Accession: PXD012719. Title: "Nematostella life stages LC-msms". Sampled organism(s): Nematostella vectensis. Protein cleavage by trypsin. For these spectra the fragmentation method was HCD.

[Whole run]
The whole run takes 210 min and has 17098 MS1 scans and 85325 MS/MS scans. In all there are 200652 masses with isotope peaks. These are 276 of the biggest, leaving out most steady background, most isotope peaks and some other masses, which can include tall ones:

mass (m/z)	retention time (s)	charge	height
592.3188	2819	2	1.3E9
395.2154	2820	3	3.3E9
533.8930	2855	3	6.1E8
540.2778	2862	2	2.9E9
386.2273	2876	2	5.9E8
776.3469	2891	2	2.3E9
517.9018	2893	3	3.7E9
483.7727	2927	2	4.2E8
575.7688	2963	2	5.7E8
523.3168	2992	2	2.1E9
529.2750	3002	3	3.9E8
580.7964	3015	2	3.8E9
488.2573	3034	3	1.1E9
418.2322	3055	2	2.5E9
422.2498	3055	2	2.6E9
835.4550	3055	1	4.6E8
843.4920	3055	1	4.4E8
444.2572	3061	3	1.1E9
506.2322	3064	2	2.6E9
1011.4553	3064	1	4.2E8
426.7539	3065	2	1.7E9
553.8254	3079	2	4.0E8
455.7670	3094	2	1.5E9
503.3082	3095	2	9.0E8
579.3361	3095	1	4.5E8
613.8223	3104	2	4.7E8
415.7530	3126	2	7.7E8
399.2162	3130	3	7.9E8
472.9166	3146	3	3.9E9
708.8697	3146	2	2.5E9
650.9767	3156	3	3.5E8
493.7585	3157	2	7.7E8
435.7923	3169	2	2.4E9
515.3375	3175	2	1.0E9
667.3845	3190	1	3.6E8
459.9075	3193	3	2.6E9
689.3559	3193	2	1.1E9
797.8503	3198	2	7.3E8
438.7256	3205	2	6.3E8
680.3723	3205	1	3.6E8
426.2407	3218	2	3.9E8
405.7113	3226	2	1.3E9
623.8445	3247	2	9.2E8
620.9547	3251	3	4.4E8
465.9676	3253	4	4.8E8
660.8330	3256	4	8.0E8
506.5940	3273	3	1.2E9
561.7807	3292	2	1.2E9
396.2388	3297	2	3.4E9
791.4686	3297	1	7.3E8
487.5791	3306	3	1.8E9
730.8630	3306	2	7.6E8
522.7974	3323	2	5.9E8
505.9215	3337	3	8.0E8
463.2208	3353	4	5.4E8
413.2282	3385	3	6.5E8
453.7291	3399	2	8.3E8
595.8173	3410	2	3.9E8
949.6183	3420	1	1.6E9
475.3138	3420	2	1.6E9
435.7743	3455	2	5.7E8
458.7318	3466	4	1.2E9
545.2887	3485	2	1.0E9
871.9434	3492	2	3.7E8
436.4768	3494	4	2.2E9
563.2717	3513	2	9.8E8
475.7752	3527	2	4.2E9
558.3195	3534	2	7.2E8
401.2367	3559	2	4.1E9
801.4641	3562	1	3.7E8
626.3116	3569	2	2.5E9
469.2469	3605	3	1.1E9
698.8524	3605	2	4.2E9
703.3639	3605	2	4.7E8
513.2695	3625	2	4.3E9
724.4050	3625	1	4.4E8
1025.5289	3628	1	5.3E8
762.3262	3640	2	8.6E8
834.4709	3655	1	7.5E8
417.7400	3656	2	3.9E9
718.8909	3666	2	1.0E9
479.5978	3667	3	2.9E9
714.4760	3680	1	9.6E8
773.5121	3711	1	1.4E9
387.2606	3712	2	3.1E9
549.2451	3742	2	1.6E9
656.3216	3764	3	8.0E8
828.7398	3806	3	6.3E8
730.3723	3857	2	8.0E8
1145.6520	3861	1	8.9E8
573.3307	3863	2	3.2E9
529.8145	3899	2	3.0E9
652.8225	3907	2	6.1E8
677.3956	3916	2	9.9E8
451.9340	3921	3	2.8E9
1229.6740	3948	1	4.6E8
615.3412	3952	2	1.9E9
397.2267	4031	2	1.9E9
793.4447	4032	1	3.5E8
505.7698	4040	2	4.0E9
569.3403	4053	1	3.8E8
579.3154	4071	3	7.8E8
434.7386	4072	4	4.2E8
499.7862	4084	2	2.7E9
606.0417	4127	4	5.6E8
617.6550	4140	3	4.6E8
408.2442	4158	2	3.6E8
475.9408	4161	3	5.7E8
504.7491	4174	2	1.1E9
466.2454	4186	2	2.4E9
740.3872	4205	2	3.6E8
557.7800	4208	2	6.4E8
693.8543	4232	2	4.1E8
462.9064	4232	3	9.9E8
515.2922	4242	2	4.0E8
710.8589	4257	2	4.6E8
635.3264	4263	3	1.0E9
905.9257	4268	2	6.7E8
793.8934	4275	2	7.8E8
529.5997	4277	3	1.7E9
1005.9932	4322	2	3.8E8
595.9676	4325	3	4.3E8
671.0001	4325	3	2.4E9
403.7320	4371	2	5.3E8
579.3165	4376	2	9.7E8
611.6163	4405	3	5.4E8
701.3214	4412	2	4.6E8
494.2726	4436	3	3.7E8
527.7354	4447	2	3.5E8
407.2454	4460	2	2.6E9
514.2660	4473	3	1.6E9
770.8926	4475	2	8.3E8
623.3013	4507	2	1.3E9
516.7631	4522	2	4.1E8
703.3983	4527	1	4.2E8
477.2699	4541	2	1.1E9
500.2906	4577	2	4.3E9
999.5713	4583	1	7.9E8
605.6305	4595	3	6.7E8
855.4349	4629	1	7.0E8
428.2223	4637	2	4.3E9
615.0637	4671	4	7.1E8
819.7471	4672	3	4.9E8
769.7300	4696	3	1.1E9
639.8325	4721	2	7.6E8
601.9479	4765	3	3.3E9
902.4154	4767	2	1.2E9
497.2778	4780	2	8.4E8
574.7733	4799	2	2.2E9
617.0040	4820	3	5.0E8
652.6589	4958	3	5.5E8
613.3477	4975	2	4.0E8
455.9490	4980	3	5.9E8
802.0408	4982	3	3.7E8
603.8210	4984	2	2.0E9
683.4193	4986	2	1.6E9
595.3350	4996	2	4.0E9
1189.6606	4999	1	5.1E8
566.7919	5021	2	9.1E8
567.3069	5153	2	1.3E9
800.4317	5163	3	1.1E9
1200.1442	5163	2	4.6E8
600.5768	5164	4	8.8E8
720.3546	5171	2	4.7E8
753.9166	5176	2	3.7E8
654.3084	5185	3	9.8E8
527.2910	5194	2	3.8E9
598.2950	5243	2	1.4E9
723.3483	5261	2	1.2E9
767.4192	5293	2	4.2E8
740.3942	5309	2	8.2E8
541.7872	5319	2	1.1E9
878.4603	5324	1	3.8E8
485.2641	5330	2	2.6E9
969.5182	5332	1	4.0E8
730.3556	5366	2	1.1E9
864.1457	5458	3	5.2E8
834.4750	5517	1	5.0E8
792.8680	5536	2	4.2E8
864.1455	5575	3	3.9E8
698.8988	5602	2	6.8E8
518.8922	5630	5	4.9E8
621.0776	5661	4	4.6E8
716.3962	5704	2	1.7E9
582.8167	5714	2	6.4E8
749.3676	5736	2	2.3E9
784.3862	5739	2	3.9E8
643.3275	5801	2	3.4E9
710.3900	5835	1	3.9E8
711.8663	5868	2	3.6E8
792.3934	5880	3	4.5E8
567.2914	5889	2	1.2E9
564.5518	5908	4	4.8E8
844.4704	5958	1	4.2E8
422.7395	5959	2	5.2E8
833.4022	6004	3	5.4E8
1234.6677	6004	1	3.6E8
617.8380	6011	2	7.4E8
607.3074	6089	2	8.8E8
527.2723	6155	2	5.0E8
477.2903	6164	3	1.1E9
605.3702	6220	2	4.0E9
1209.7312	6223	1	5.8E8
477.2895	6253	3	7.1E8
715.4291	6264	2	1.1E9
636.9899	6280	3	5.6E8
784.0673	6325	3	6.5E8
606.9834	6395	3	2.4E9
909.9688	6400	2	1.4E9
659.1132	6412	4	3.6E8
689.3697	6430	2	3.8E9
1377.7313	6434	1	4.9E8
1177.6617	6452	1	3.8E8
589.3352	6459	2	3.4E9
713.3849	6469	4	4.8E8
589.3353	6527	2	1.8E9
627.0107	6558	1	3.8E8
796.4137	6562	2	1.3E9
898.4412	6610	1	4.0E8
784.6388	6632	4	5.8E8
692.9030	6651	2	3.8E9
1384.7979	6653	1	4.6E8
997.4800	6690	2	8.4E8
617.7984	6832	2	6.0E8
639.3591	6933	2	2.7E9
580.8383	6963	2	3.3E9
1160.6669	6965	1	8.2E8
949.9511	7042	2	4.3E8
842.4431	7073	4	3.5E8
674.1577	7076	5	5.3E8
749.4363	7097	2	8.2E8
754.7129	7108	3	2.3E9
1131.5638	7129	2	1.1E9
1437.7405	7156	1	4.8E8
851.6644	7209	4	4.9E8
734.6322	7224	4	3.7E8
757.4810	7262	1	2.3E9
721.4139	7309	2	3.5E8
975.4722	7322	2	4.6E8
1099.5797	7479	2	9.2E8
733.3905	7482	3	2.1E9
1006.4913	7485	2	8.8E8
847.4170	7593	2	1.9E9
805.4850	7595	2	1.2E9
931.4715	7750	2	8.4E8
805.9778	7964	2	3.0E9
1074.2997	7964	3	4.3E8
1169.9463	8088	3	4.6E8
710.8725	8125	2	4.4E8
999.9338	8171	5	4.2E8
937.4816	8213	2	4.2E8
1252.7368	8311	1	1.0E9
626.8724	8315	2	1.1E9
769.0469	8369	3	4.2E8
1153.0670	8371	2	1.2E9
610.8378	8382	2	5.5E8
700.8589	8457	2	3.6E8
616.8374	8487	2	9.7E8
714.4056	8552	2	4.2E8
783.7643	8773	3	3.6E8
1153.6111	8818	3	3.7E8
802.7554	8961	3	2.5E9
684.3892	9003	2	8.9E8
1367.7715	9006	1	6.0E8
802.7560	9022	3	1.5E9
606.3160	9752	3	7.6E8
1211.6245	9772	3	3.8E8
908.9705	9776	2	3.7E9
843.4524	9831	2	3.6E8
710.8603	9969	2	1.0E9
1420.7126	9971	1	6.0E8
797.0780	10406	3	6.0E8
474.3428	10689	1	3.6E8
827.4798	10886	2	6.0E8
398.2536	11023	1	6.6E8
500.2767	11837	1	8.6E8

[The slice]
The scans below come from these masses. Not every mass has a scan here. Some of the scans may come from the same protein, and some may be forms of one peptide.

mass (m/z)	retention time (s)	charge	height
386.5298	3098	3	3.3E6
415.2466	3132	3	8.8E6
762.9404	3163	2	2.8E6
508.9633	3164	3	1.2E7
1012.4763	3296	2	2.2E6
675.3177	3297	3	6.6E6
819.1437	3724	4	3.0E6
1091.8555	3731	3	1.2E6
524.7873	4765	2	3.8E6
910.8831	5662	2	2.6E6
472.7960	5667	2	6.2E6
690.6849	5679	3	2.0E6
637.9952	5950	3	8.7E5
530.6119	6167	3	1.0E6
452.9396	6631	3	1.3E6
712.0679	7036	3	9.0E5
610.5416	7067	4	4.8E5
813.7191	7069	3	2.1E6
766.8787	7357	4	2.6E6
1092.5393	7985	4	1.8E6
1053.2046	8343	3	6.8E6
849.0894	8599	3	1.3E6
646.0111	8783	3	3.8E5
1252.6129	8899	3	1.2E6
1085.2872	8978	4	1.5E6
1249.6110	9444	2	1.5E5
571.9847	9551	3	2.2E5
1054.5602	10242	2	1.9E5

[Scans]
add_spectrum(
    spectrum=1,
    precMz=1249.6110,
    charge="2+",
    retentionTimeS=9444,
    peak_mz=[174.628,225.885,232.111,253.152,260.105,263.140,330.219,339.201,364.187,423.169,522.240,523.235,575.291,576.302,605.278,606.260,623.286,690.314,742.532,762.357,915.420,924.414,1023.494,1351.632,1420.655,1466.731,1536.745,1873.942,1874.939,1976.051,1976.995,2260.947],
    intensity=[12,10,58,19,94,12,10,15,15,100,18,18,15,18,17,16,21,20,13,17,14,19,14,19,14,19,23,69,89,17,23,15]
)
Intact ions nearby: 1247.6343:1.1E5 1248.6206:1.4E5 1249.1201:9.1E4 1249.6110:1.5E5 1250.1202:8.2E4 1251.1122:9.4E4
Assignments: 575.29 -> y(4); 690.31 -> y(5); 924.41 -> y(7); 1023.49 -> y(8); 1351.63 -> y(11); 1873.94 -> y(16); 260.11 -> b(2); 423.17 -> b(3); 522.24 -> b(4); 623.29 -> b(5); 605.28 -> b(5)-H2O; 232.11 -> a(2); 263.14 -> int VY; 339.20 -> int PIQ; 364.19 -> int YVT; 1874.94 -> y(16) iso1
ID: C[Carbamidomethyl]VYVTPIQALAEQVYADWQNK isolated at M+2
Chance of being right: 0.65
Other contenders: C[Carbamidomethyl]VYVTPIQ[Deamidated]ALAEQVYADWQNK isolated at M+1 (0.20); C[Carbamidomethyl]VYVTPIQALAEQ[Deamidated]VYADWQNK isolated at M+1 (0.05)
Either deamidation, or the instrument picked a heavier isotope.

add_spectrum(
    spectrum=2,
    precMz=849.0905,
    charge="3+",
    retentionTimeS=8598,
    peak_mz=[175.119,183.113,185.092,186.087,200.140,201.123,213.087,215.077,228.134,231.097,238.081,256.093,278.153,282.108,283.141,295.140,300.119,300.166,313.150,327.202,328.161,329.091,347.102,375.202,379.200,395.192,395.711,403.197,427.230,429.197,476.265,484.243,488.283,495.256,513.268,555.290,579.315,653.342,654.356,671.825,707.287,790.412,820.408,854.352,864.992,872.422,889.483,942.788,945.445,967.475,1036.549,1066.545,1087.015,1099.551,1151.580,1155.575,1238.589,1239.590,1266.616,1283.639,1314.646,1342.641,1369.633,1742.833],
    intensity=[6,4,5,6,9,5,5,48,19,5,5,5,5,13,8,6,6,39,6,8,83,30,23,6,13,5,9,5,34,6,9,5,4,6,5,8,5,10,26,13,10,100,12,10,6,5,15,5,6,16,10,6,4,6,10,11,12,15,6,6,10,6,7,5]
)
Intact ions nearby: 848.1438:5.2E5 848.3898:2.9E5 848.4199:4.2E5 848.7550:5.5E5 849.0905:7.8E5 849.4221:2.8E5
Assignments: no ion series assigned
ID: no reliable match

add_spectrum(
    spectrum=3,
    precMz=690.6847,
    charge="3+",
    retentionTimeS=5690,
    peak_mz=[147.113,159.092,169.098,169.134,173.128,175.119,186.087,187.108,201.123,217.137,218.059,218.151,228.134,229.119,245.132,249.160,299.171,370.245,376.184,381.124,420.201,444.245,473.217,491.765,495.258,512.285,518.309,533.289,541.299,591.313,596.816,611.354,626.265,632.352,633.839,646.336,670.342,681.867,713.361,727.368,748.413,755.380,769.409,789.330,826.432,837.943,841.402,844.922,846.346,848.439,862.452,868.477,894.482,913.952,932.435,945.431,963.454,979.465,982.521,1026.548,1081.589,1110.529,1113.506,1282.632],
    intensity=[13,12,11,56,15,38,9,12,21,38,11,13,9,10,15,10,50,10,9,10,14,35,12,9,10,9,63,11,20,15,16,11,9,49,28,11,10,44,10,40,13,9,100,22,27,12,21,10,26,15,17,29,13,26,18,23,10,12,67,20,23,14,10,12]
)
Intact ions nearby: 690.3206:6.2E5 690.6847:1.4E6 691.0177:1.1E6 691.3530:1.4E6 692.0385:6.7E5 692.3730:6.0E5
Assignments: 175.12 -> y(1); 420.20 -> y(4); 533.29 -> y(5); 670.34 -> y(6); 727.37 -> y(7); 826.43 -> y(8); 1026.55 -> y(10); 913.95 -> y(18) 2+; 846.35 -> b(8); 945.43 -> b(9); 473.22 -> b(9) 2+; 1113.51 -> b(11)-H2O
ID: SRDEATGEVVSLVGHLGGMR
Chance of being right: 0.99

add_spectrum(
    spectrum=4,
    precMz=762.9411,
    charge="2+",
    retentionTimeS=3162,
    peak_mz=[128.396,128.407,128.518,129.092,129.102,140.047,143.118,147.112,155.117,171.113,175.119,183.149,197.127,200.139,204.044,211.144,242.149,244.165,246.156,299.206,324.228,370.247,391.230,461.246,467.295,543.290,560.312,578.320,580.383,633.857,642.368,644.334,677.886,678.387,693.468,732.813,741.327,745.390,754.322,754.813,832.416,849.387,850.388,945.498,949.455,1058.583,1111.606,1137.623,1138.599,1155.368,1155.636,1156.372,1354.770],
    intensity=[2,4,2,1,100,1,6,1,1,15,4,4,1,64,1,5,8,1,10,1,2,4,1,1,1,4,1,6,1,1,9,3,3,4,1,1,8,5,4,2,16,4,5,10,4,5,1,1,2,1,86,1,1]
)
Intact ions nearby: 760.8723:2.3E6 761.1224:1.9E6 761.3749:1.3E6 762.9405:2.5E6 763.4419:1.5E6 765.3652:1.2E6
Assignments: 175.12 -> y(1); 246.16 -> y(2); 543.29 -> y(5); 644.33 -> y(6); 745.39 -> y(7); 832.42 -> y(8); 945.50 -> y(9); 1058.58 -> y(10); 1155.64 -> y(11); 578.32 -> y(11) 2+; 642.37 -> y(12) 2+; 1354.77 -> y(13); 677.89 -> y(13) 2+; 171.11 -> b(2); 242.15 -> b(3); 370.25 -> b(4); 467.30 -> b(5); 580.38 -> b(6); 693.47 -> b(7); 1137.62 -> y(11)-H2O; 1138.60 -> y(11)-NH3; 633.86 -> y(12)-NH3 2+; 143.12 -> a(2); 183.15 -> int PL-CO; 200.14 -> int AK; 211.14 -> int PL; 299.21 -> int VAK; 324.23 -> int PLL; 678.39 -> y(13) 2+ iso1
ID: AVAKPLLSTTPAEAR
Chance of being right: 0.99

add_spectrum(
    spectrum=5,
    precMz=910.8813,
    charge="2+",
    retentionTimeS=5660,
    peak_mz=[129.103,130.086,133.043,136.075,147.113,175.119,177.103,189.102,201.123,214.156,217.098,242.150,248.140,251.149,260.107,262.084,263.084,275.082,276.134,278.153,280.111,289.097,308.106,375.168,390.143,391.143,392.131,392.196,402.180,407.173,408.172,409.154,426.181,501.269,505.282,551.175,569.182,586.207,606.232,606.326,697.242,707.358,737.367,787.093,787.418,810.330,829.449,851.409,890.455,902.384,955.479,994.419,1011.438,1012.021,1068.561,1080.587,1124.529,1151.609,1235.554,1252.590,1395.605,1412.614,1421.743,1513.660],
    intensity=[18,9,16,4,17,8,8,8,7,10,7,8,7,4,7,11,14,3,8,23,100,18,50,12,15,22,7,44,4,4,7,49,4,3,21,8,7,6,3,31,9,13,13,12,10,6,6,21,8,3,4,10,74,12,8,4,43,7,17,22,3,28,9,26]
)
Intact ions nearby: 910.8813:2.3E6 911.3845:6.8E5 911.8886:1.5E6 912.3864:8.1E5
Assignments: 147.11 -> y(1); 278.15 -> y(2); 392.20 -> y(3); 505.28 -> y(4); 606.33 -> y(5); 737.37 -> y(6); 851.41 -> y(7); 1011.44 -> y(8); 1124.53 -> y(9); 1252.59 -> y(10); 1412.61 -> y(11); 1513.66 -> y(12); 308.11 -> b(2); 409.15 -> b(3); 569.18 -> b(4); 697.24 -> b(5); 810.33 -> b(6); 129.10 -> y(1)-H2O; 130.09 -> y(1)-NH3; 375.17 -> y(3)-NH3; 994.42 -> y(8)-NH3; 1235.55 -> y(10)-NH3; 391.14 -> b(3)-H2O; 551.18 -> b(4)-H2O; 133.04 -> a(1); 280.11 -> a(2); 214.16 -> int QI-CO; 242.15 -> int QI; 262.08 -> int TC[Carbamidomethyl]; 275.08 -> int C[Carbamidomethyl]N; 289.10 -> int C[Carbamidomethyl]Q; 390.14 -> int TC[Carbamidomethyl]Q; 402.18 -> int C[Carbamidomethyl]QI
ID: C[Carbamidomethyl]FTC[Carbamidomethyl]QIC[Carbamidomethyl]NMTLNMK
Chance of being right: 0.99

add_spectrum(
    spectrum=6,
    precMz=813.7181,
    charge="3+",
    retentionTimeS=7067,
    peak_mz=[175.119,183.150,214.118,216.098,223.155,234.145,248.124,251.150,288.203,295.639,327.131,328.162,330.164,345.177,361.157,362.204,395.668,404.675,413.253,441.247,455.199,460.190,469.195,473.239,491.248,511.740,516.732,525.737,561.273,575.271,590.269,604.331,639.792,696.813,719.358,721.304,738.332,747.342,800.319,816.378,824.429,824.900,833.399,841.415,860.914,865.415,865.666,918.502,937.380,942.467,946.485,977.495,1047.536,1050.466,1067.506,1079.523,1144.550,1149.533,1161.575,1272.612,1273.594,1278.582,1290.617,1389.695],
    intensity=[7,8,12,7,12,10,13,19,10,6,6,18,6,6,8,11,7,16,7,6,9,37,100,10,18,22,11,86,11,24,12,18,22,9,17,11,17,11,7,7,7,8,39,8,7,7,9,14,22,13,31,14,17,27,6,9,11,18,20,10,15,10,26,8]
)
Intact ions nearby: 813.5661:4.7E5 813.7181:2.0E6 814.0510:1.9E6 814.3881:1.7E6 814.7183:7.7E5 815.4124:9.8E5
Assignments: 234.15 -> y(2); 362.20 -> y(3); 491.25 -> y(4); 604.33 -> y(5); 719.36 -> y(6); 833.40 -> y(7); 946.49 -> y(8); 1047.54 -> y(9); 1161.58 -> y(10); 1290.62 -> y(11); 1389.70 -> y(12); 251.15 -> b(2); 590.27 -> b(5); 295.64 -> b(5) 2+; 721.30 -> b(6); 361.16 -> b(6) 2+; 404.68 -> b(7) 2+; 937.38 -> b(8); 469.20 -> b(8) 2+; 1050.47 -> b(9); 525.74 -> b(9) 2+; 1149.53 -> b(10); 575.27 -> b(10) 2+; 1278.58 -> b(11); 639.79 -> b(11) 2+; 696.81 -> b(12) 2+; 747.34 -> b(13) 2+; 345.18 -> y(3)-NH3; 473.24 -> y(4)-H2O; 816.38 -> y(7)-NH3; 1144.55 -> y(10)-NH3; 1272.61 -> y(11)-H2O; 1273.59 -> y(11)-NH3; 395.67 -> b(7)-H2O 2+; 460.19 -> b(8)-H2O 2+; 516.73 -> b(9)-H2O 2+; 738.33 -> b(13)-H2O 2+; 223.16 -> a(2); 216.10 -> int NT; 330.16 -> int SEL
ID: HLSDHMSELVENTLNDLEQSK
Chance of being right: 0.99

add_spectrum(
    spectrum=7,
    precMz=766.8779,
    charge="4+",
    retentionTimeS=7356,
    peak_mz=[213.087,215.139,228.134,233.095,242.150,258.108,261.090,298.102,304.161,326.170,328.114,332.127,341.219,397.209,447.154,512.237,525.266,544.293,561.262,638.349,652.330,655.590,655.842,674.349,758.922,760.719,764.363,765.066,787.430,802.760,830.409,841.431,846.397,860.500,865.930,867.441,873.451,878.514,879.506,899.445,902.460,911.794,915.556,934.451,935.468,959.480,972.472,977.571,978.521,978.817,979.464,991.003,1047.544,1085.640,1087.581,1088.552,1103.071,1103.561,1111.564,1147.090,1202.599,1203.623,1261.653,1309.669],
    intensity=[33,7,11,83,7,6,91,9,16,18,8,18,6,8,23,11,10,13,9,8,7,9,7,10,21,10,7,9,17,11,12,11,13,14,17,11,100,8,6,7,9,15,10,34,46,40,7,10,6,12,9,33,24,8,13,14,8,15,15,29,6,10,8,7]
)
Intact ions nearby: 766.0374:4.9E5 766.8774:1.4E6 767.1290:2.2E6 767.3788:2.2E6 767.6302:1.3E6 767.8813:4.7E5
Assignments: 304.16 -> y(2); 561.26 -> y(4); 674.35 -> y(5); 787.43 -> y(6); 902.46 -> y(7); 959.48 -> y(8); 1087.58 -> y(9); 544.29 -> y(9) 2+; 1202.60 -> y(10); 652.33 -> y(11) 2+; 830.41 -> y(14) 2+; 865.93 -> y(15) 2+; 934.45 -> y(16) 2+; 991.00 -> y(17) 2+; 1047.54 -> y(18) 2+; 1111.56 -> y(19) 2+; 1147.09 -> y(20) 2+; 765.07 -> y(20) 3+; 1203.62 -> y(21) 2+; 802.76 -> y(21) 3+; 1309.67 -> y(23) 2+; 873.45 -> y(23) 3+; 911.79 -> y(24) 3+; 935.47 -> y(25) 3+; 261.09 -> b(2); 332.13 -> b(3); 447.15 -> b(4); 1103.07 -> y(19)-NH3 2+; 233.10 -> a(2); 213.09 -> int DP; 228.13 -> int LN; 242.15 -> int QI; 258.11 -> int QE; 326.17 -> int PDL; 328.11 -> int DPD; 397.21 -> int PDLA; 525.27 -> int PDLAQ; 638.35 -> int PDLAQI
ID: MEADPDLAQILHALNETDKGDLIQEER
Chance of being right: 0.99

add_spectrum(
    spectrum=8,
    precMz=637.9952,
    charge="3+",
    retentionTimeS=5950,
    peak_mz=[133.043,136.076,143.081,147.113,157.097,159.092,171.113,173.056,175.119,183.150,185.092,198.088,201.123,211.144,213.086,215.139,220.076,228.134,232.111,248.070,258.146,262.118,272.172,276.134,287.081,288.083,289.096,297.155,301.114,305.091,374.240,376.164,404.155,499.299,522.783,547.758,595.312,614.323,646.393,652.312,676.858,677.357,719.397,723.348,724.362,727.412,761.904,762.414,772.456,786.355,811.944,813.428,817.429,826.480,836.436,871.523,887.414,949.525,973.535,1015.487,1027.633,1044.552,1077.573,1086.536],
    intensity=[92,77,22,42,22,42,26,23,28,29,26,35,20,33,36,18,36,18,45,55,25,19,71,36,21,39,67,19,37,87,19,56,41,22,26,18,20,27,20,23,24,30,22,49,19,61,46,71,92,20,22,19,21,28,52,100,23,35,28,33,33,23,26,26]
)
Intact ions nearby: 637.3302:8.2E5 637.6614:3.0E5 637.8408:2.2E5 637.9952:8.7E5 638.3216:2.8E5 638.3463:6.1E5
Assignments: 175.12 -> y(1); 272.17 -> y(2); 652.31 -> y(5); 723.35 -> y(6); 836.44 -> y(7); 949.53 -> y(8); 1077.57 -> y(9); 676.86 -> y(11) 2+; 761.90 -> y(13) 2+; 289.10 -> b(3); 133.04 -> C(cam) immonium; 677.36 -> y(11) 2+ iso1
ID: GAC[Carbamidomethyl]VGIFQQIIANHEPR isolated at M+2
Chance of being right: 0.98

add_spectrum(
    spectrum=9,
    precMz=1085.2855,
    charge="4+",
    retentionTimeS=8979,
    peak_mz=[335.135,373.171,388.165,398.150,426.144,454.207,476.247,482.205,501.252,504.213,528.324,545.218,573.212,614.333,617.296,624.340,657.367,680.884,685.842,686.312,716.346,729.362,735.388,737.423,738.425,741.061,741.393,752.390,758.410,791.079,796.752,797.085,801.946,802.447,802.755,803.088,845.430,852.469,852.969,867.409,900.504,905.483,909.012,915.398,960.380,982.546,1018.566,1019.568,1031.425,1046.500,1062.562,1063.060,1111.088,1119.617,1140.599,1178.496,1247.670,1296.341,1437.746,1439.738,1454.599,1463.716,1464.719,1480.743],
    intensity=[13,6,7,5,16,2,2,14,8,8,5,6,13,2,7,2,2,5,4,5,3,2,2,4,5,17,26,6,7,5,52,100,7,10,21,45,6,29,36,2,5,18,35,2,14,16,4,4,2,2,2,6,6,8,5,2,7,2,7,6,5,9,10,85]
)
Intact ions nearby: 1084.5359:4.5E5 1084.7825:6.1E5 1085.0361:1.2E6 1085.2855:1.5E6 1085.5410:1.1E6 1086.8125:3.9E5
Assignments: no ion series assigned
ID: unknown

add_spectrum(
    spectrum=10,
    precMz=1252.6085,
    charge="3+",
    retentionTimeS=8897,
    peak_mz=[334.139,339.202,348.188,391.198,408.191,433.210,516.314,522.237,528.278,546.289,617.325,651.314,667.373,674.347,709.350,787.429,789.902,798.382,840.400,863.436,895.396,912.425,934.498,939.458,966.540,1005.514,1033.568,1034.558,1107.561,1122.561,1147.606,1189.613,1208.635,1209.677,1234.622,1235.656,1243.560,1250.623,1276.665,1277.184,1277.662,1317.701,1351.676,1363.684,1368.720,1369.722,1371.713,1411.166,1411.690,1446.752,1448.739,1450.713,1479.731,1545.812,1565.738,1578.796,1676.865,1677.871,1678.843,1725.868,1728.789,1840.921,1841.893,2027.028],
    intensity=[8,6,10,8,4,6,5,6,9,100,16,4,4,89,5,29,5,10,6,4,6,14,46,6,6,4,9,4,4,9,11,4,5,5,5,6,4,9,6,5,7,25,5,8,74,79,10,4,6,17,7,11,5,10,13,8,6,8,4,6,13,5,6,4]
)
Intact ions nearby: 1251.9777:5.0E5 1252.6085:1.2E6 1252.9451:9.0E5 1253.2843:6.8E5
Assignments: 348.19 -> y(4); 546.29 -> y(6); 617.33 -> y(7); 674.35 -> y(8); 787.43 -> y(9); 934.50 -> y(10); 1033.57 -> y(11); 1147.61 -> y(12); 1363.68 -> y(14); 1450.71 -> y(15); 1565.74 -> y(16); 1841.89 -> y(18); 391.20 -> b(3); 651.31 -> b(5); 798.38 -> b(6); 912.43 -> b(7); 1122.56 -> b(9); 1250.62 -> b(10); 1351.68 -> b(11); 1479.73 -> b(12); 1578.80 -> b(13); 789.90 -> b(13) 2+; 1725.87 -> b(14); 863.44 -> b(14) 2+; 2027.03 -> b(17); 1411.17 -> b(24) 2+; 528.28 -> y(6)-H2O; 895.40 -> b(7)-NH3; 339.20 -> int PIQ; 408.19 -> int FPY; 522.24 -> int PYFN; 667.37 -> int PIQTQV
ID: DKFPYFNPIQTQVFSTLYDSSENVFIGAPTGSGK isolated at M+1
Chance of being right: 0.99

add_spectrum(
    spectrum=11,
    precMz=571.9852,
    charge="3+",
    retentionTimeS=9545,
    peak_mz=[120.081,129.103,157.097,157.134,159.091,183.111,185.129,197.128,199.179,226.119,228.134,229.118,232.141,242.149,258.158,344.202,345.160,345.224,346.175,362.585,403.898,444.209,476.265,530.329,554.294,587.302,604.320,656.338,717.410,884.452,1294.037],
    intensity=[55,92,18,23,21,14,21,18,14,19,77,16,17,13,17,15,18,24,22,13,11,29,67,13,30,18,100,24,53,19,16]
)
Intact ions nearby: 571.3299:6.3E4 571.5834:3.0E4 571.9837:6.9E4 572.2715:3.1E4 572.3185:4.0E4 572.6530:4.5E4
Assignments: 232.14 -> y(2); 345.22 -> y(3); 476.27 -> y(4); 604.32 -> y(5); 717.41 -> y(6); 656.34 -> b(6); 884.45 -> b(8); 587.30 -> y(5)-NH3; 258.16 -> a(2); 242.15 -> int LGA; 159.09 -> W immonium
ID: WVELGALDILQMLGR
Chance of being right: 0.99

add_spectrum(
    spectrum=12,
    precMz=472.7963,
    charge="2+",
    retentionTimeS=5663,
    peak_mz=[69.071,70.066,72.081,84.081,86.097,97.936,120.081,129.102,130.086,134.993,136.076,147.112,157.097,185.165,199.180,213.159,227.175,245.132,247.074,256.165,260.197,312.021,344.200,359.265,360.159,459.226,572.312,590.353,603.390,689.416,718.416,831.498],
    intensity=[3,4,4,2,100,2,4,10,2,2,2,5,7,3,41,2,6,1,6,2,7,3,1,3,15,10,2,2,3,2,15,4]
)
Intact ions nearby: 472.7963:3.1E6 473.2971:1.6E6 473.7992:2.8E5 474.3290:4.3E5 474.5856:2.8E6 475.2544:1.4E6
Assignments: 147.11 -> y(1); 260.20 -> y(2); 359.27 -> y(3); 603.39 -> y(5); 718.42 -> y(6); 831.50 -> y(7); 227.18 -> b(2); 129.10 -> y(1)-H2O; 130.09 -> y(1)-NH3; 199.18 -> a(2); 185.17 -> int LV-CO; 213.16 -> int LV; 245.13 -> int ML; 247.07 -> int DM; 344.20 -> int MLV; 360.16 -> int IDM; 459.23 -> int DMLV; 72.08 -> V immonium; 84.08 -> K-NH3 immonium; 86.10 -> L/I immonium
ID: IIDMLVIK
Chance of being right: 0.99

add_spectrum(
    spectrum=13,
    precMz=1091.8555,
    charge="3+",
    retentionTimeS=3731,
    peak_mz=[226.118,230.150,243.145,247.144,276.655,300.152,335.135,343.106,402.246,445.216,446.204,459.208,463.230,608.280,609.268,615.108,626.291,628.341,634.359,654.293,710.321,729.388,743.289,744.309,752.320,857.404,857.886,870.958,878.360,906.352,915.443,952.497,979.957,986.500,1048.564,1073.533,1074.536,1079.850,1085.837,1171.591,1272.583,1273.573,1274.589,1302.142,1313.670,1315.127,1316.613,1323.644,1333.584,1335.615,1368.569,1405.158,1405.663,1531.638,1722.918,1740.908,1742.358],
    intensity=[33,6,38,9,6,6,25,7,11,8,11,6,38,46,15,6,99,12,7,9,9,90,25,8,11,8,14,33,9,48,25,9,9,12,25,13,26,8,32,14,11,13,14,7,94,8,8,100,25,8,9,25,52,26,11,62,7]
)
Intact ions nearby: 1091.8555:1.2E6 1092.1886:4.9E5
Assignments: 402.25 -> y(3); 628.34 -> y(5); 729.39 -> y(6); 915.44 -> y(8); 1313.67 -> y(12); 1740.91 -> y(16); 870.96 -> y(16) 2+; 952.50 -> y(17) 2+; 1323.64 -> y(23) 2+; 1405.16 -> y(24) 2+; 335.14 -> b(3); 463.23 -> b(4); 626.29 -> b(5); 1368.57 -> b(11); 1531.64 -> b(12); 979.96 -> b(16) 2+; 1722.92 -> y(16)-H2O; 1315.13 -> y(23)-NH3 2+; 445.22 -> b(4)-H2O; 446.20 -> b(4)-NH3; 608.28 -> b(5)-H2O; 609.27 -> b(5)-NH3; 230.15 -> int TK; 243.15 -> int NK; 743.29 -> int PYC[Carbamidomethyl]NAH; 1405.66 -> y(24) 2+ iso1
ID: GYNKYPYC[Carbamidomethyl]NAHYPTTKPTTVADTPENLR isolated at M+2
Chance of being right: 0.90

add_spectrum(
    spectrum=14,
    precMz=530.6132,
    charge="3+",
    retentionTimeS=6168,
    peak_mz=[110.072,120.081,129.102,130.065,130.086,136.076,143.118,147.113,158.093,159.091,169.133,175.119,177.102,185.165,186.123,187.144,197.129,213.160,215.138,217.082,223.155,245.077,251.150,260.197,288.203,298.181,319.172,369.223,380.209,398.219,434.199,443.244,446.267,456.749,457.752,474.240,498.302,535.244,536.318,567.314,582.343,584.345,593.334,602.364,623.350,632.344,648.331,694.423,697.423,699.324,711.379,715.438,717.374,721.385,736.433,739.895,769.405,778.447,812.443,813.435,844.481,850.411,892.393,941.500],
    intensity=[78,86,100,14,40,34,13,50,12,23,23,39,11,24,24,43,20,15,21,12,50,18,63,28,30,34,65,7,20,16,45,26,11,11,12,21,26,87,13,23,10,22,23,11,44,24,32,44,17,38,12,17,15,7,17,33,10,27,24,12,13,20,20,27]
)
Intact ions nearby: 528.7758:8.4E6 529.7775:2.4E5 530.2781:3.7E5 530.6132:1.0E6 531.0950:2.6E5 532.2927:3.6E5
Assignments: 175.12 -> y(1); 319.17 -> y(3); 434.20 -> y(4); 535.24 -> y(5); 648.33 -> y(6); 892.39 -> y(8); 584.35 -> b(5); 697.42 -> b(6); 812.44 -> b(7); 941.50 -> b(8); 158.09 -> y(1)-NH3; 567.31 -> b(5)-NH3; 398.22 -> b(7)-NH3 2+
ID: KLDNLLDELTDSGR isolated at M+1
Chance of being right: 0.99

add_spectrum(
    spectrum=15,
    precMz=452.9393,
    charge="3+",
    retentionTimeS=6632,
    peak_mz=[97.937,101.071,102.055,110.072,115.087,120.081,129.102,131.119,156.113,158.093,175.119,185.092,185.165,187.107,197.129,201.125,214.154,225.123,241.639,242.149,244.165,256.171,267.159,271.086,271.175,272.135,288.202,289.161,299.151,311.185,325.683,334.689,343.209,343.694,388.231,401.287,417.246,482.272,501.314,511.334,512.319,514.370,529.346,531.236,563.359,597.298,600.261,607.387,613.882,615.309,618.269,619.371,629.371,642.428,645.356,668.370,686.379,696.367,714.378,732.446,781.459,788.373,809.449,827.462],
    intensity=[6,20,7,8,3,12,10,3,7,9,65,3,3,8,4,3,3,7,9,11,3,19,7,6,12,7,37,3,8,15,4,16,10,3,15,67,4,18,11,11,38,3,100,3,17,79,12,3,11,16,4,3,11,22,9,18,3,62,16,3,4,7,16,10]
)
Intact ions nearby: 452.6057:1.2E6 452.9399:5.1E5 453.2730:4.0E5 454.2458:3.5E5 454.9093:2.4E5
Assignments: 175.12 -> y(1); 288.20 -> y(2); 401.29 -> y(3); 529.35 -> y(4); 642.43 -> y(5); 563.36 -> y(9) 2+; 613.88 -> y(10) 2+; 615.31 -> b(5); 714.38 -> b(6); 827.46 -> b(7); 158.09 -> y(1)-NH3; 271.18 -> y(2)-NH3; 511.33 -> y(4)-H2O; 512.32 -> y(4)-NH3; 482.27 -> b(4)-H2O; 241.64 -> b(4)-H2O 2+; 597.30 -> b(5)-H2O; 299.15 -> b(5)-H2O 2+; 696.37 -> b(6)-H2O; 809.45 -> b(7)-H2O; 102.06 -> a(1); 686.38 -> a(6); 214.15 -> int LQ-CO; 242.15 -> int LQ; 272.14 -> int RD; 101.07 -> Q immonium
ID: ETLRDVLQILR isolated at M+1
Chance of being right: 0.99

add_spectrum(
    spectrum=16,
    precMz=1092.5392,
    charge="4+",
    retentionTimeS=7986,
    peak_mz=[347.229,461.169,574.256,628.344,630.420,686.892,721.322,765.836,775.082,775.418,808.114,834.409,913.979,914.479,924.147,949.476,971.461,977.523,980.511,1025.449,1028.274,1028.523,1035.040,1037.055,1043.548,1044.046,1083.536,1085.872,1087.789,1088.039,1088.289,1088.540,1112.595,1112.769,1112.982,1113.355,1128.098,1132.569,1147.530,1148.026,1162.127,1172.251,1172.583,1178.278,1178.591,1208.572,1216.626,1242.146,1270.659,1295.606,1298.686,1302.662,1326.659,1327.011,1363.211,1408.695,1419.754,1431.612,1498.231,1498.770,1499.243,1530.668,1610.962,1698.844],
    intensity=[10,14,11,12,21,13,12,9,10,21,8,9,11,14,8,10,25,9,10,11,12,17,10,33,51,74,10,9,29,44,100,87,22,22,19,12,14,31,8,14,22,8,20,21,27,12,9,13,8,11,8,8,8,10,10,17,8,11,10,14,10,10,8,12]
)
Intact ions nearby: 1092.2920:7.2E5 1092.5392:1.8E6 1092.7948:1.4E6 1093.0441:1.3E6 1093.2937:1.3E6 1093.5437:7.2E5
Assignments: no ion series assigned
ID: unidentified

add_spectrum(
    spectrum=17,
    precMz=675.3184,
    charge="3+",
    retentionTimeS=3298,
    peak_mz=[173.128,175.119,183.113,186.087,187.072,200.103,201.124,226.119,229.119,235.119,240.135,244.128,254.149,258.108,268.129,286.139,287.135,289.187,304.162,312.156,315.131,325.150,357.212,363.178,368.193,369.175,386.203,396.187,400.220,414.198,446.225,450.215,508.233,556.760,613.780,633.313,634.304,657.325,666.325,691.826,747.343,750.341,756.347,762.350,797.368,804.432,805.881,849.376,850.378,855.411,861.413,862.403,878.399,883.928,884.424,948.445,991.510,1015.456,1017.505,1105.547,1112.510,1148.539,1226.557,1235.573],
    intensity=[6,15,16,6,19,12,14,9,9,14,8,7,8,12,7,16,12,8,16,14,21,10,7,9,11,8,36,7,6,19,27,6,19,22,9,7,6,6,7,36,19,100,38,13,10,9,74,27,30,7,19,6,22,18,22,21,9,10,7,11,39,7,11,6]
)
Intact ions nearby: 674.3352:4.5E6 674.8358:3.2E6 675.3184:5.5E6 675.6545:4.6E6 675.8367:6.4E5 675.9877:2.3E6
Assignments: 175.12 -> y(1); 304.16 -> y(2); 750.34 -> y(6); 878.40 -> y(7); 1015.46 -> y(8); 508.23 -> y(8) 2+; 1112.51 -> y(9); 556.76 -> y(9) 2+; 1226.56 -> y(10); 613.78 -> y(10) 2+; 691.83 -> y(12) 2+; 756.35 -> y(13) 2+; 805.88 -> y(14) 2+; 855.41 -> y(15) 2+; 883.93 -> y(16) 2+; 948.45 -> y(17) 2+; 258.11 -> b(3); 315.13 -> b(4); 414.20 -> b(5); 287.14 -> y(2)-NH3; 747.34 -> y(13)-H2O 2+; 797.37 -> y(14)-NH3 2+; 396.19 -> b(5)-H2O; 386.20 -> a(5); 187.07 -> int EG; 201.12 -> int VE-CO; 226.12 -> int QP; 229.12 -> int VE; 235.12 -> int PH; 268.13 -> int EGV-H2O; 286.14 -> int EGV; 363.18 -> int PHQ; 368.19 -> int GVNP; 884.42 -> y(16) 2+ iso1
ID: GAEGVVEGVNPHQPGYEER
Chance of being right: 0.99

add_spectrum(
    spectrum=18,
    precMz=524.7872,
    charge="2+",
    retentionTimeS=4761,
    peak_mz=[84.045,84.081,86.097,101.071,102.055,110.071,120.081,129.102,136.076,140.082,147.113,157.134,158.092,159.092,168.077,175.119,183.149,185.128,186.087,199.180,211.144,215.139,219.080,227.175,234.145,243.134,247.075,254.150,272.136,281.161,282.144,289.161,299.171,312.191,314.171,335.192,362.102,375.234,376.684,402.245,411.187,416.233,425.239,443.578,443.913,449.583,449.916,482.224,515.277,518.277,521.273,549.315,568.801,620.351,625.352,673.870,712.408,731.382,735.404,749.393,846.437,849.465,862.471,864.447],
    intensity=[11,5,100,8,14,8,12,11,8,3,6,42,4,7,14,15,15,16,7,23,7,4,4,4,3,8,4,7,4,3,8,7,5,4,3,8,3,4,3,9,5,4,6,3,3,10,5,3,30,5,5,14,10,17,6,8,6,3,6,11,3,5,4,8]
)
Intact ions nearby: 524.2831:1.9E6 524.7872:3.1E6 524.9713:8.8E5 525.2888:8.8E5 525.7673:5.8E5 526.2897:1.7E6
Assignments: 147.11 -> y(1); 234.15 -> y(2); 335.19 -> y(3); 521.27 -> y(4); 735.40 -> y(6); 864.45 -> y(7); 185.13 -> b(2); 314.17 -> b(3); 129.10 -> y(1)-H2O; 846.44 -> y(7)-H2O; 157.13 -> a(2); 84.05 -> E-H2O immonium; 84.08 -> K-NH3 immonium; 86.10 -> L/I immonium; 102.06 -> E immonium; 159.09 -> W immonium
ID: ALETLWTSK
Chance of being right: 0.90
Probable co-eluting peptide: QGLEAFINR/2 at m/z 524.28, with 175.12 -> y(1); 186.09 -> b(2); 289.16 -> y(2); 299.17 -> b(3); 402.25 -> y(3); 549.32 -> y(4); 620.35 -> y(5); 749.39 -> y(6)

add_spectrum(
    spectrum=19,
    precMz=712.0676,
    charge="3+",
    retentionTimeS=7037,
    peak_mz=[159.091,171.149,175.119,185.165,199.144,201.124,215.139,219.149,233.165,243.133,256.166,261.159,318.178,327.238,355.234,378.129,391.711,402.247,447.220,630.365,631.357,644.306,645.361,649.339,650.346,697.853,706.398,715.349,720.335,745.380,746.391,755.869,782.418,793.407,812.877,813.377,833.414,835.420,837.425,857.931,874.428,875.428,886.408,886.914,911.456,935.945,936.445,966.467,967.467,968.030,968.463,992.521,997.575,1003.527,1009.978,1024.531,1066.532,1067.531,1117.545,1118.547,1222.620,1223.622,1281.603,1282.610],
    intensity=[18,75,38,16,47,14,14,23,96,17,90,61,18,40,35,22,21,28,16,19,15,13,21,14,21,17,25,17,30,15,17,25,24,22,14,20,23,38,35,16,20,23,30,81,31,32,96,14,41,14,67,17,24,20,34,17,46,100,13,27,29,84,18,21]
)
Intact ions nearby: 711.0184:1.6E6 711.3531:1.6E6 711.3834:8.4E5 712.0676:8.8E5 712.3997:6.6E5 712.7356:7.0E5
Assignments: 175.12 -> y(1); 645.36 -> y(5); 782.42 -> y(6); 391.71 -> y(6) 2+; 911.46 -> y(7); 1024.53 -> y(8); 968.03 -> y(16) 2+; 997.58 -> b(9); 447.22 -> y(7)-H2O 2+; 706.40 -> parent-NH3 3+
ID: KASQQVLLELLEHELVER
Chance of being right: 0.90

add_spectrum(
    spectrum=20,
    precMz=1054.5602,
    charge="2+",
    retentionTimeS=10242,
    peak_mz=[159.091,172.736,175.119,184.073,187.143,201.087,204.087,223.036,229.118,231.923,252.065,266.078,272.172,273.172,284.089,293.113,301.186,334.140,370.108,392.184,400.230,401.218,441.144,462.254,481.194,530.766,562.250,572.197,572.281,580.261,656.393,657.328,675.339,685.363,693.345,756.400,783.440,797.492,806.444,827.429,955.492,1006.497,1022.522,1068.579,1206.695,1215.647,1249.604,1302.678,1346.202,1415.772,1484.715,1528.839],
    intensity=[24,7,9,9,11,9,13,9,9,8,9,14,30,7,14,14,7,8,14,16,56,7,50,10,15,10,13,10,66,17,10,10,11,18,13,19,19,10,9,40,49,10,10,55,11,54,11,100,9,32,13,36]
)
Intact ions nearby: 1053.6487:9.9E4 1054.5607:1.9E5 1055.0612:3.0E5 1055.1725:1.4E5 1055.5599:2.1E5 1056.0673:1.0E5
Assignments: 175.12 -> y(1); 272.17 -> y(2); 400.23 -> y(3); 572.28 -> y(5); 685.36 -> y(6); 756.40 -> y(7); 827.43 -> y(8); 955.49 -> y(9); 1068.58 -> y(10); 1215.65 -> y(11); 1302.68 -> y(12); 1415.77 -> y(13); 1528.84 -> y(14); 481.19 -> b(4); 580.26 -> b(5); 693.35 -> b(6); 334.14 -> b(3)-H2O; 562.25 -> b(5)-H2O; 675.34 -> b(6)-H2O; 1022.52 -> b(9)-H2O; 229.12 -> int EV; 293.11 -> int YE; 392.18 -> int YEV
ID: STYEVLLSFIQAAIGDQPR
Chance of being right: 0.99

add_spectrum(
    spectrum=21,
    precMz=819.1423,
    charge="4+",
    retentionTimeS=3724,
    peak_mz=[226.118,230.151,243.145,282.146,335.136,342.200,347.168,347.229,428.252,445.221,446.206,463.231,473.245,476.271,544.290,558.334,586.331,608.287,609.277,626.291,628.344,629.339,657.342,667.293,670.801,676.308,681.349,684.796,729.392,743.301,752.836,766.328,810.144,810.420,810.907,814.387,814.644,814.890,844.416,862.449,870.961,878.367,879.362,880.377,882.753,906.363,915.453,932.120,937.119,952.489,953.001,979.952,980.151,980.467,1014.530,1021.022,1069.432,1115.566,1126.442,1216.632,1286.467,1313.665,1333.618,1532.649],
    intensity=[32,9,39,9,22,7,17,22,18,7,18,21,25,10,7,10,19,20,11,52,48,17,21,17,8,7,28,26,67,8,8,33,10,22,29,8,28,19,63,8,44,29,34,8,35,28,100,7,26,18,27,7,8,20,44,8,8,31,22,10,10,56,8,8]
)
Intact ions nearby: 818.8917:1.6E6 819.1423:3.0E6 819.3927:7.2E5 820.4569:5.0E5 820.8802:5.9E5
Assignments: 628.34 -> y(5); 729.39 -> y(6); 844.42 -> y(7); 915.45 -> y(8); 1014.53 -> y(9); 1115.57 -> y(10); 1216.63 -> y(11); 1313.67 -> y(12); 657.34 -> y(12) 2+; 870.96 -> y(16) 2+; 952.49 -> y(17) 2+; 1021.02 -> y(18) 2+; 882.75 -> y(23) 3+; 937.12 -> y(24) 3+; 335.14 -> b(3); 463.23 -> b(4); 626.29 -> b(5); 684.80 -> b(11) 2+; 766.33 -> b(12) 2+; 979.95 -> b(16) 2+; 862.45 -> y(16)-NH3 2+; 445.22 -> b(4)-H2O; 446.21 -> b(4)-NH3; 608.29 -> b(5)-H2O; 609.28 -> b(5)-NH3; 814.39 -> parent-NH3 4+; 230.15 -> int TK; 243.15 -> int NK; 428.25 -> int PTTK; 814.64 -> parent-NH3 4+ iso1; 814.89 -> parent-NH3 4+ iso2
ID: GYNKYPYC[Carbamidomethyl]NAHYPTTKPTTVADTPENLR isolated at M+2
Chance of being right: 0.99

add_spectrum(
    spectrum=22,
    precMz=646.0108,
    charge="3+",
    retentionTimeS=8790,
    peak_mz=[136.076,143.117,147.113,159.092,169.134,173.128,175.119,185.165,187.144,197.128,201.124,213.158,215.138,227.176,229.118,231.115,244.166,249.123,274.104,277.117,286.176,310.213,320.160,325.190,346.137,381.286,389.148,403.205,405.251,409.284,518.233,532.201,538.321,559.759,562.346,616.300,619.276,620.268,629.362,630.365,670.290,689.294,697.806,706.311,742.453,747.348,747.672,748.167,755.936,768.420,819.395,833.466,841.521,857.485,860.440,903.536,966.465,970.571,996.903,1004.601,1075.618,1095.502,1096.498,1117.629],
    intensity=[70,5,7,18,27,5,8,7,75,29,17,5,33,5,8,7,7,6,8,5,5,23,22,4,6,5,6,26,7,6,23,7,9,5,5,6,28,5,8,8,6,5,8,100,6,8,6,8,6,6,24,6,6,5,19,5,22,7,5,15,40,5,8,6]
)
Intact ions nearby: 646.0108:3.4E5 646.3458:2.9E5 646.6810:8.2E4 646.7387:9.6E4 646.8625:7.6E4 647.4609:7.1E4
Assignments: 175.12 -> y(1); 403.21 -> y(3); 518.23 -> y(4); 619.28 -> y(5); 706.31 -> y(6); 819.40 -> y(7); 966.47 -> y(8); 1095.50 -> y(9); 320.16 -> b(3); 629.36 -> b(6); 742.45 -> b(7); 841.52 -> b(8); 970.57 -> b(9); 1117.63 -> b(10); 689.29 -> y(6)-NH3; 169.13 -> int PV-CO; 173.13 -> int LS-CO; 185.17 -> int VL-CO; 197.13 -> int PV; 201.12 -> int LS; 213.16 -> int VL; 229.12 -> int VE; 249.12 -> int EF-CO; 277.12 -> int EF; 310.21 -> int LPV; 409.28 -> int PVLV; 538.32 -> int PVLVE; 136.08 -> Y immonium
ID: VGYLPVLVEFLSTDNNR
Chance of being right: 0.99

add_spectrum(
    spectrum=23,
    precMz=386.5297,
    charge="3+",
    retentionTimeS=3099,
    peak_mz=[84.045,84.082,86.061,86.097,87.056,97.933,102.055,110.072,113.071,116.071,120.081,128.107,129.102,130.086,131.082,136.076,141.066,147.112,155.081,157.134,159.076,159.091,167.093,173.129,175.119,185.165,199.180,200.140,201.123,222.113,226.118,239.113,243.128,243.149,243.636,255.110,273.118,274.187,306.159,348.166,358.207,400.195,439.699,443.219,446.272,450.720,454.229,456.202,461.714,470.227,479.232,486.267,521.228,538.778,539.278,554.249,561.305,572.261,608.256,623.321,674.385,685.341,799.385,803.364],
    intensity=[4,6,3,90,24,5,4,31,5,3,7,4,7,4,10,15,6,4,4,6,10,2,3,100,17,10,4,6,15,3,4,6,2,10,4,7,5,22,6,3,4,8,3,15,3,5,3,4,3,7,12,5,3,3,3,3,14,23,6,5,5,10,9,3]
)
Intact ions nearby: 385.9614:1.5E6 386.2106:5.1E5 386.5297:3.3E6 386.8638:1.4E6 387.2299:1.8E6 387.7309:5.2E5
Assignments: 175.12 -> y(1); 306.16 -> y(2); 443.22 -> y(3); 222.11 -> y(3) 2+; 572.26 -> y(4); 685.34 -> y(5); 799.39 -> y(6); 400.20 -> y(6) 2+; 450.72 -> y(7) 2+; 479.23 -> y(8) 2+; 201.12 -> b(2); 554.25 -> y(4)-H2O; 470.23 -> y(8)-H2O 2+; 173.13 -> a(2); 131.08 -> int GT-CO; 141.07 -> int GT-H2O; 159.08 -> int GT; 255.11 -> int GTN-H2O; 273.12 -> int GTN; 84.05 -> E-H2O immonium; 86.10 -> L/I immonium; 87.06 -> N immonium; 102.06 -> E immonium; 110.07 -> H immonium
ID: SLGTNIEHMR
Chance of being right: 0.99

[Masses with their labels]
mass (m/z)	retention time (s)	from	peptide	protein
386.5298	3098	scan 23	SLGTNIEHMR	Thymidylate kinase (A7S8M7)
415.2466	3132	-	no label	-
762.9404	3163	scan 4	AVAKPLLSTTPAEAR	NADH dehydrogenase [ubiquinone] 1 alpha subcomplex subunit 6 (A7SUW1)
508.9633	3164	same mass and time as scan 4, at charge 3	AVAKPLLSTTPAEAR	NADH dehydrogenase [ubiquinone] 1 alpha subcomplex subunit 6 (A7SUW1)
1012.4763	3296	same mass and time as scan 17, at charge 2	GAEGVVEGVNPHQPGYEER	lasp2
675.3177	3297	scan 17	GAEGVVEGVNPHQPGYEER	lasp2
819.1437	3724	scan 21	GYNKYPYC[Carbamidomethyl]NAHYPTTKPTTVADTPENLR isolated at M+2	lasp2
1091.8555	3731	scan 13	GYNKYPYC[Carbamidomethyl]NAHYPTTKPTTVADTPENLR isolated at M+2	lasp2
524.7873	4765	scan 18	ALETLWTSK	Thymidylate kinase (A7S8M7)
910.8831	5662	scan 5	C[Carbamidomethyl]FTC[Carbamidomethyl]QIC[Carbamidomethyl]NMTLNMK	lasp2
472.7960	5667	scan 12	IIDMLVIK	NADH dehydrogenase [ubiquinone] 1 alpha subcomplex subunit 6 (A7SUW1)
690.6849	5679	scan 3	SRDEATGEVVSLVGHLGGMR	U5 small nuclear ribonucleoprotein 200 kDa helicase (A7RH22)
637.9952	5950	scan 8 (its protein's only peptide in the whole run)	GAC[Carbamidomethyl]VGIFQQIIANHEPR isolated at M+2	Intraflagellar transport protein 56 (A7T1L6) (rests on one peptide)
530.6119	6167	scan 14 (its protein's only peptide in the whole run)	KLDNLLDELTDSGR isolated at M+1	28S ribosomal protein S22, mitochondrial (A7S1L9) (rests on one peptide)
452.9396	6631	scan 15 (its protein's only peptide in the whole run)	ETLRDVLQILR isolated at M+1	Intraflagellar transport protein 56 (A7T1L6) (rests on one peptide)
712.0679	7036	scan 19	KASQQVLLELLEHELVER	Serine/threonine-protein phosphatase 4 regulatory subunit 1 (A7SGX4)
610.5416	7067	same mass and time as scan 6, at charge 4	HLSDHMSELVENTLNDLEQSK	U5 small nuclear ribonucleoprotein 200 kDa helicase (A7RH22)
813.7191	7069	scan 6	HLSDHMSELVENTLNDLEQSK	U5 small nuclear ribonucleoprotein 200 kDa helicase (A7RH22)
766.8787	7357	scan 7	MEADPDLAQILHALNETDKGDLIQEER	U5 small nuclear ribonucleoprotein 200 kDa helicase (A7RH22)
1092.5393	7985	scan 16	no label	-
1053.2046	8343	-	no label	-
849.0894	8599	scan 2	no label	-
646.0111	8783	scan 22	VGYLPVLVEFLSTDNNR	Serine/threonine-protein phosphatase 4 regulatory subunit 1 (A7SGX4)
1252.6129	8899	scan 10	DKFPYFNPIQTQVFSTLYDSSENVFIGAPTGSGK isolated at M+1	U5 small nuclear ribonucleoprotein 200 kDa helicase (A7RH22)
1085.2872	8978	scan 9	no label	-
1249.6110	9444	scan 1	C[Carbamidomethyl]VYVTPIQALAEQVYADWQNK isolated at M+2 (uncertain)	U5 small nuclear ribonucleoprotein 200 kDa helicase (A7RH22)
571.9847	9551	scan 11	WVELGALDILQMLGR	U5 small nuclear ribonucleoprotein 200 kDa helicase (A7RH22)
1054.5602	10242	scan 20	STYEVLLSFIQAAIGDQPR	U5 small nuclear ribonucleoprotein 200 kDa helicase (A7RH22)

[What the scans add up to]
- Scans 1, 3, 6, 7, 10, 11 and 20: 7 peptides of U5 small nuclear ribonucleoprotein 200 kDa helicase (NEMVEDRAFT_v1g158557, A7RH22). These scans cover residues 32-51, 110-128, 346-372, 841-855, 1323-1356, 1376-1396 and 1780-1800 of its 2147 residues.
- Scans 4 and 12: 2 peptides of NADH dehydrogenase [ubiquinone] 1 alpha subcomplex subunit 6 (NEMVEDRAFT_v1g193830, A7SUW1). These scans cover residues 13-27 and 76-83 of its 125 residues.
- Scans 5, 13, 17 and 21: 3 peptides of LIM and SH3 domain protein 2 (lasp2, I2G9D1). These scans cover residues 29-42, 46-73 and 136-154 of its 243 residues.
- Scans 8 and 15: 2 peptides of Intraflagellar transport protein 56 (NEMVEDRAFT_v1g141906, A7T1L6). These scans cover residues 204-231 of its 257 residues.
- Scans 18 and 23: 2 peptides of Thymidylate kinase (NEMVEDRAFT_v1g243597, A7S8M7). These scans cover residues 33-42 and 204-212 of its 214 residues.
- Scans 19 and 22: 2 peptides of Serine/threonine-protein phosphatase 4 regulatory subunit 1 (NEMVEDRAFT_v1g117911, A7SGX4). These scans cover residues 120-137 and 587-603 of its 778 residues.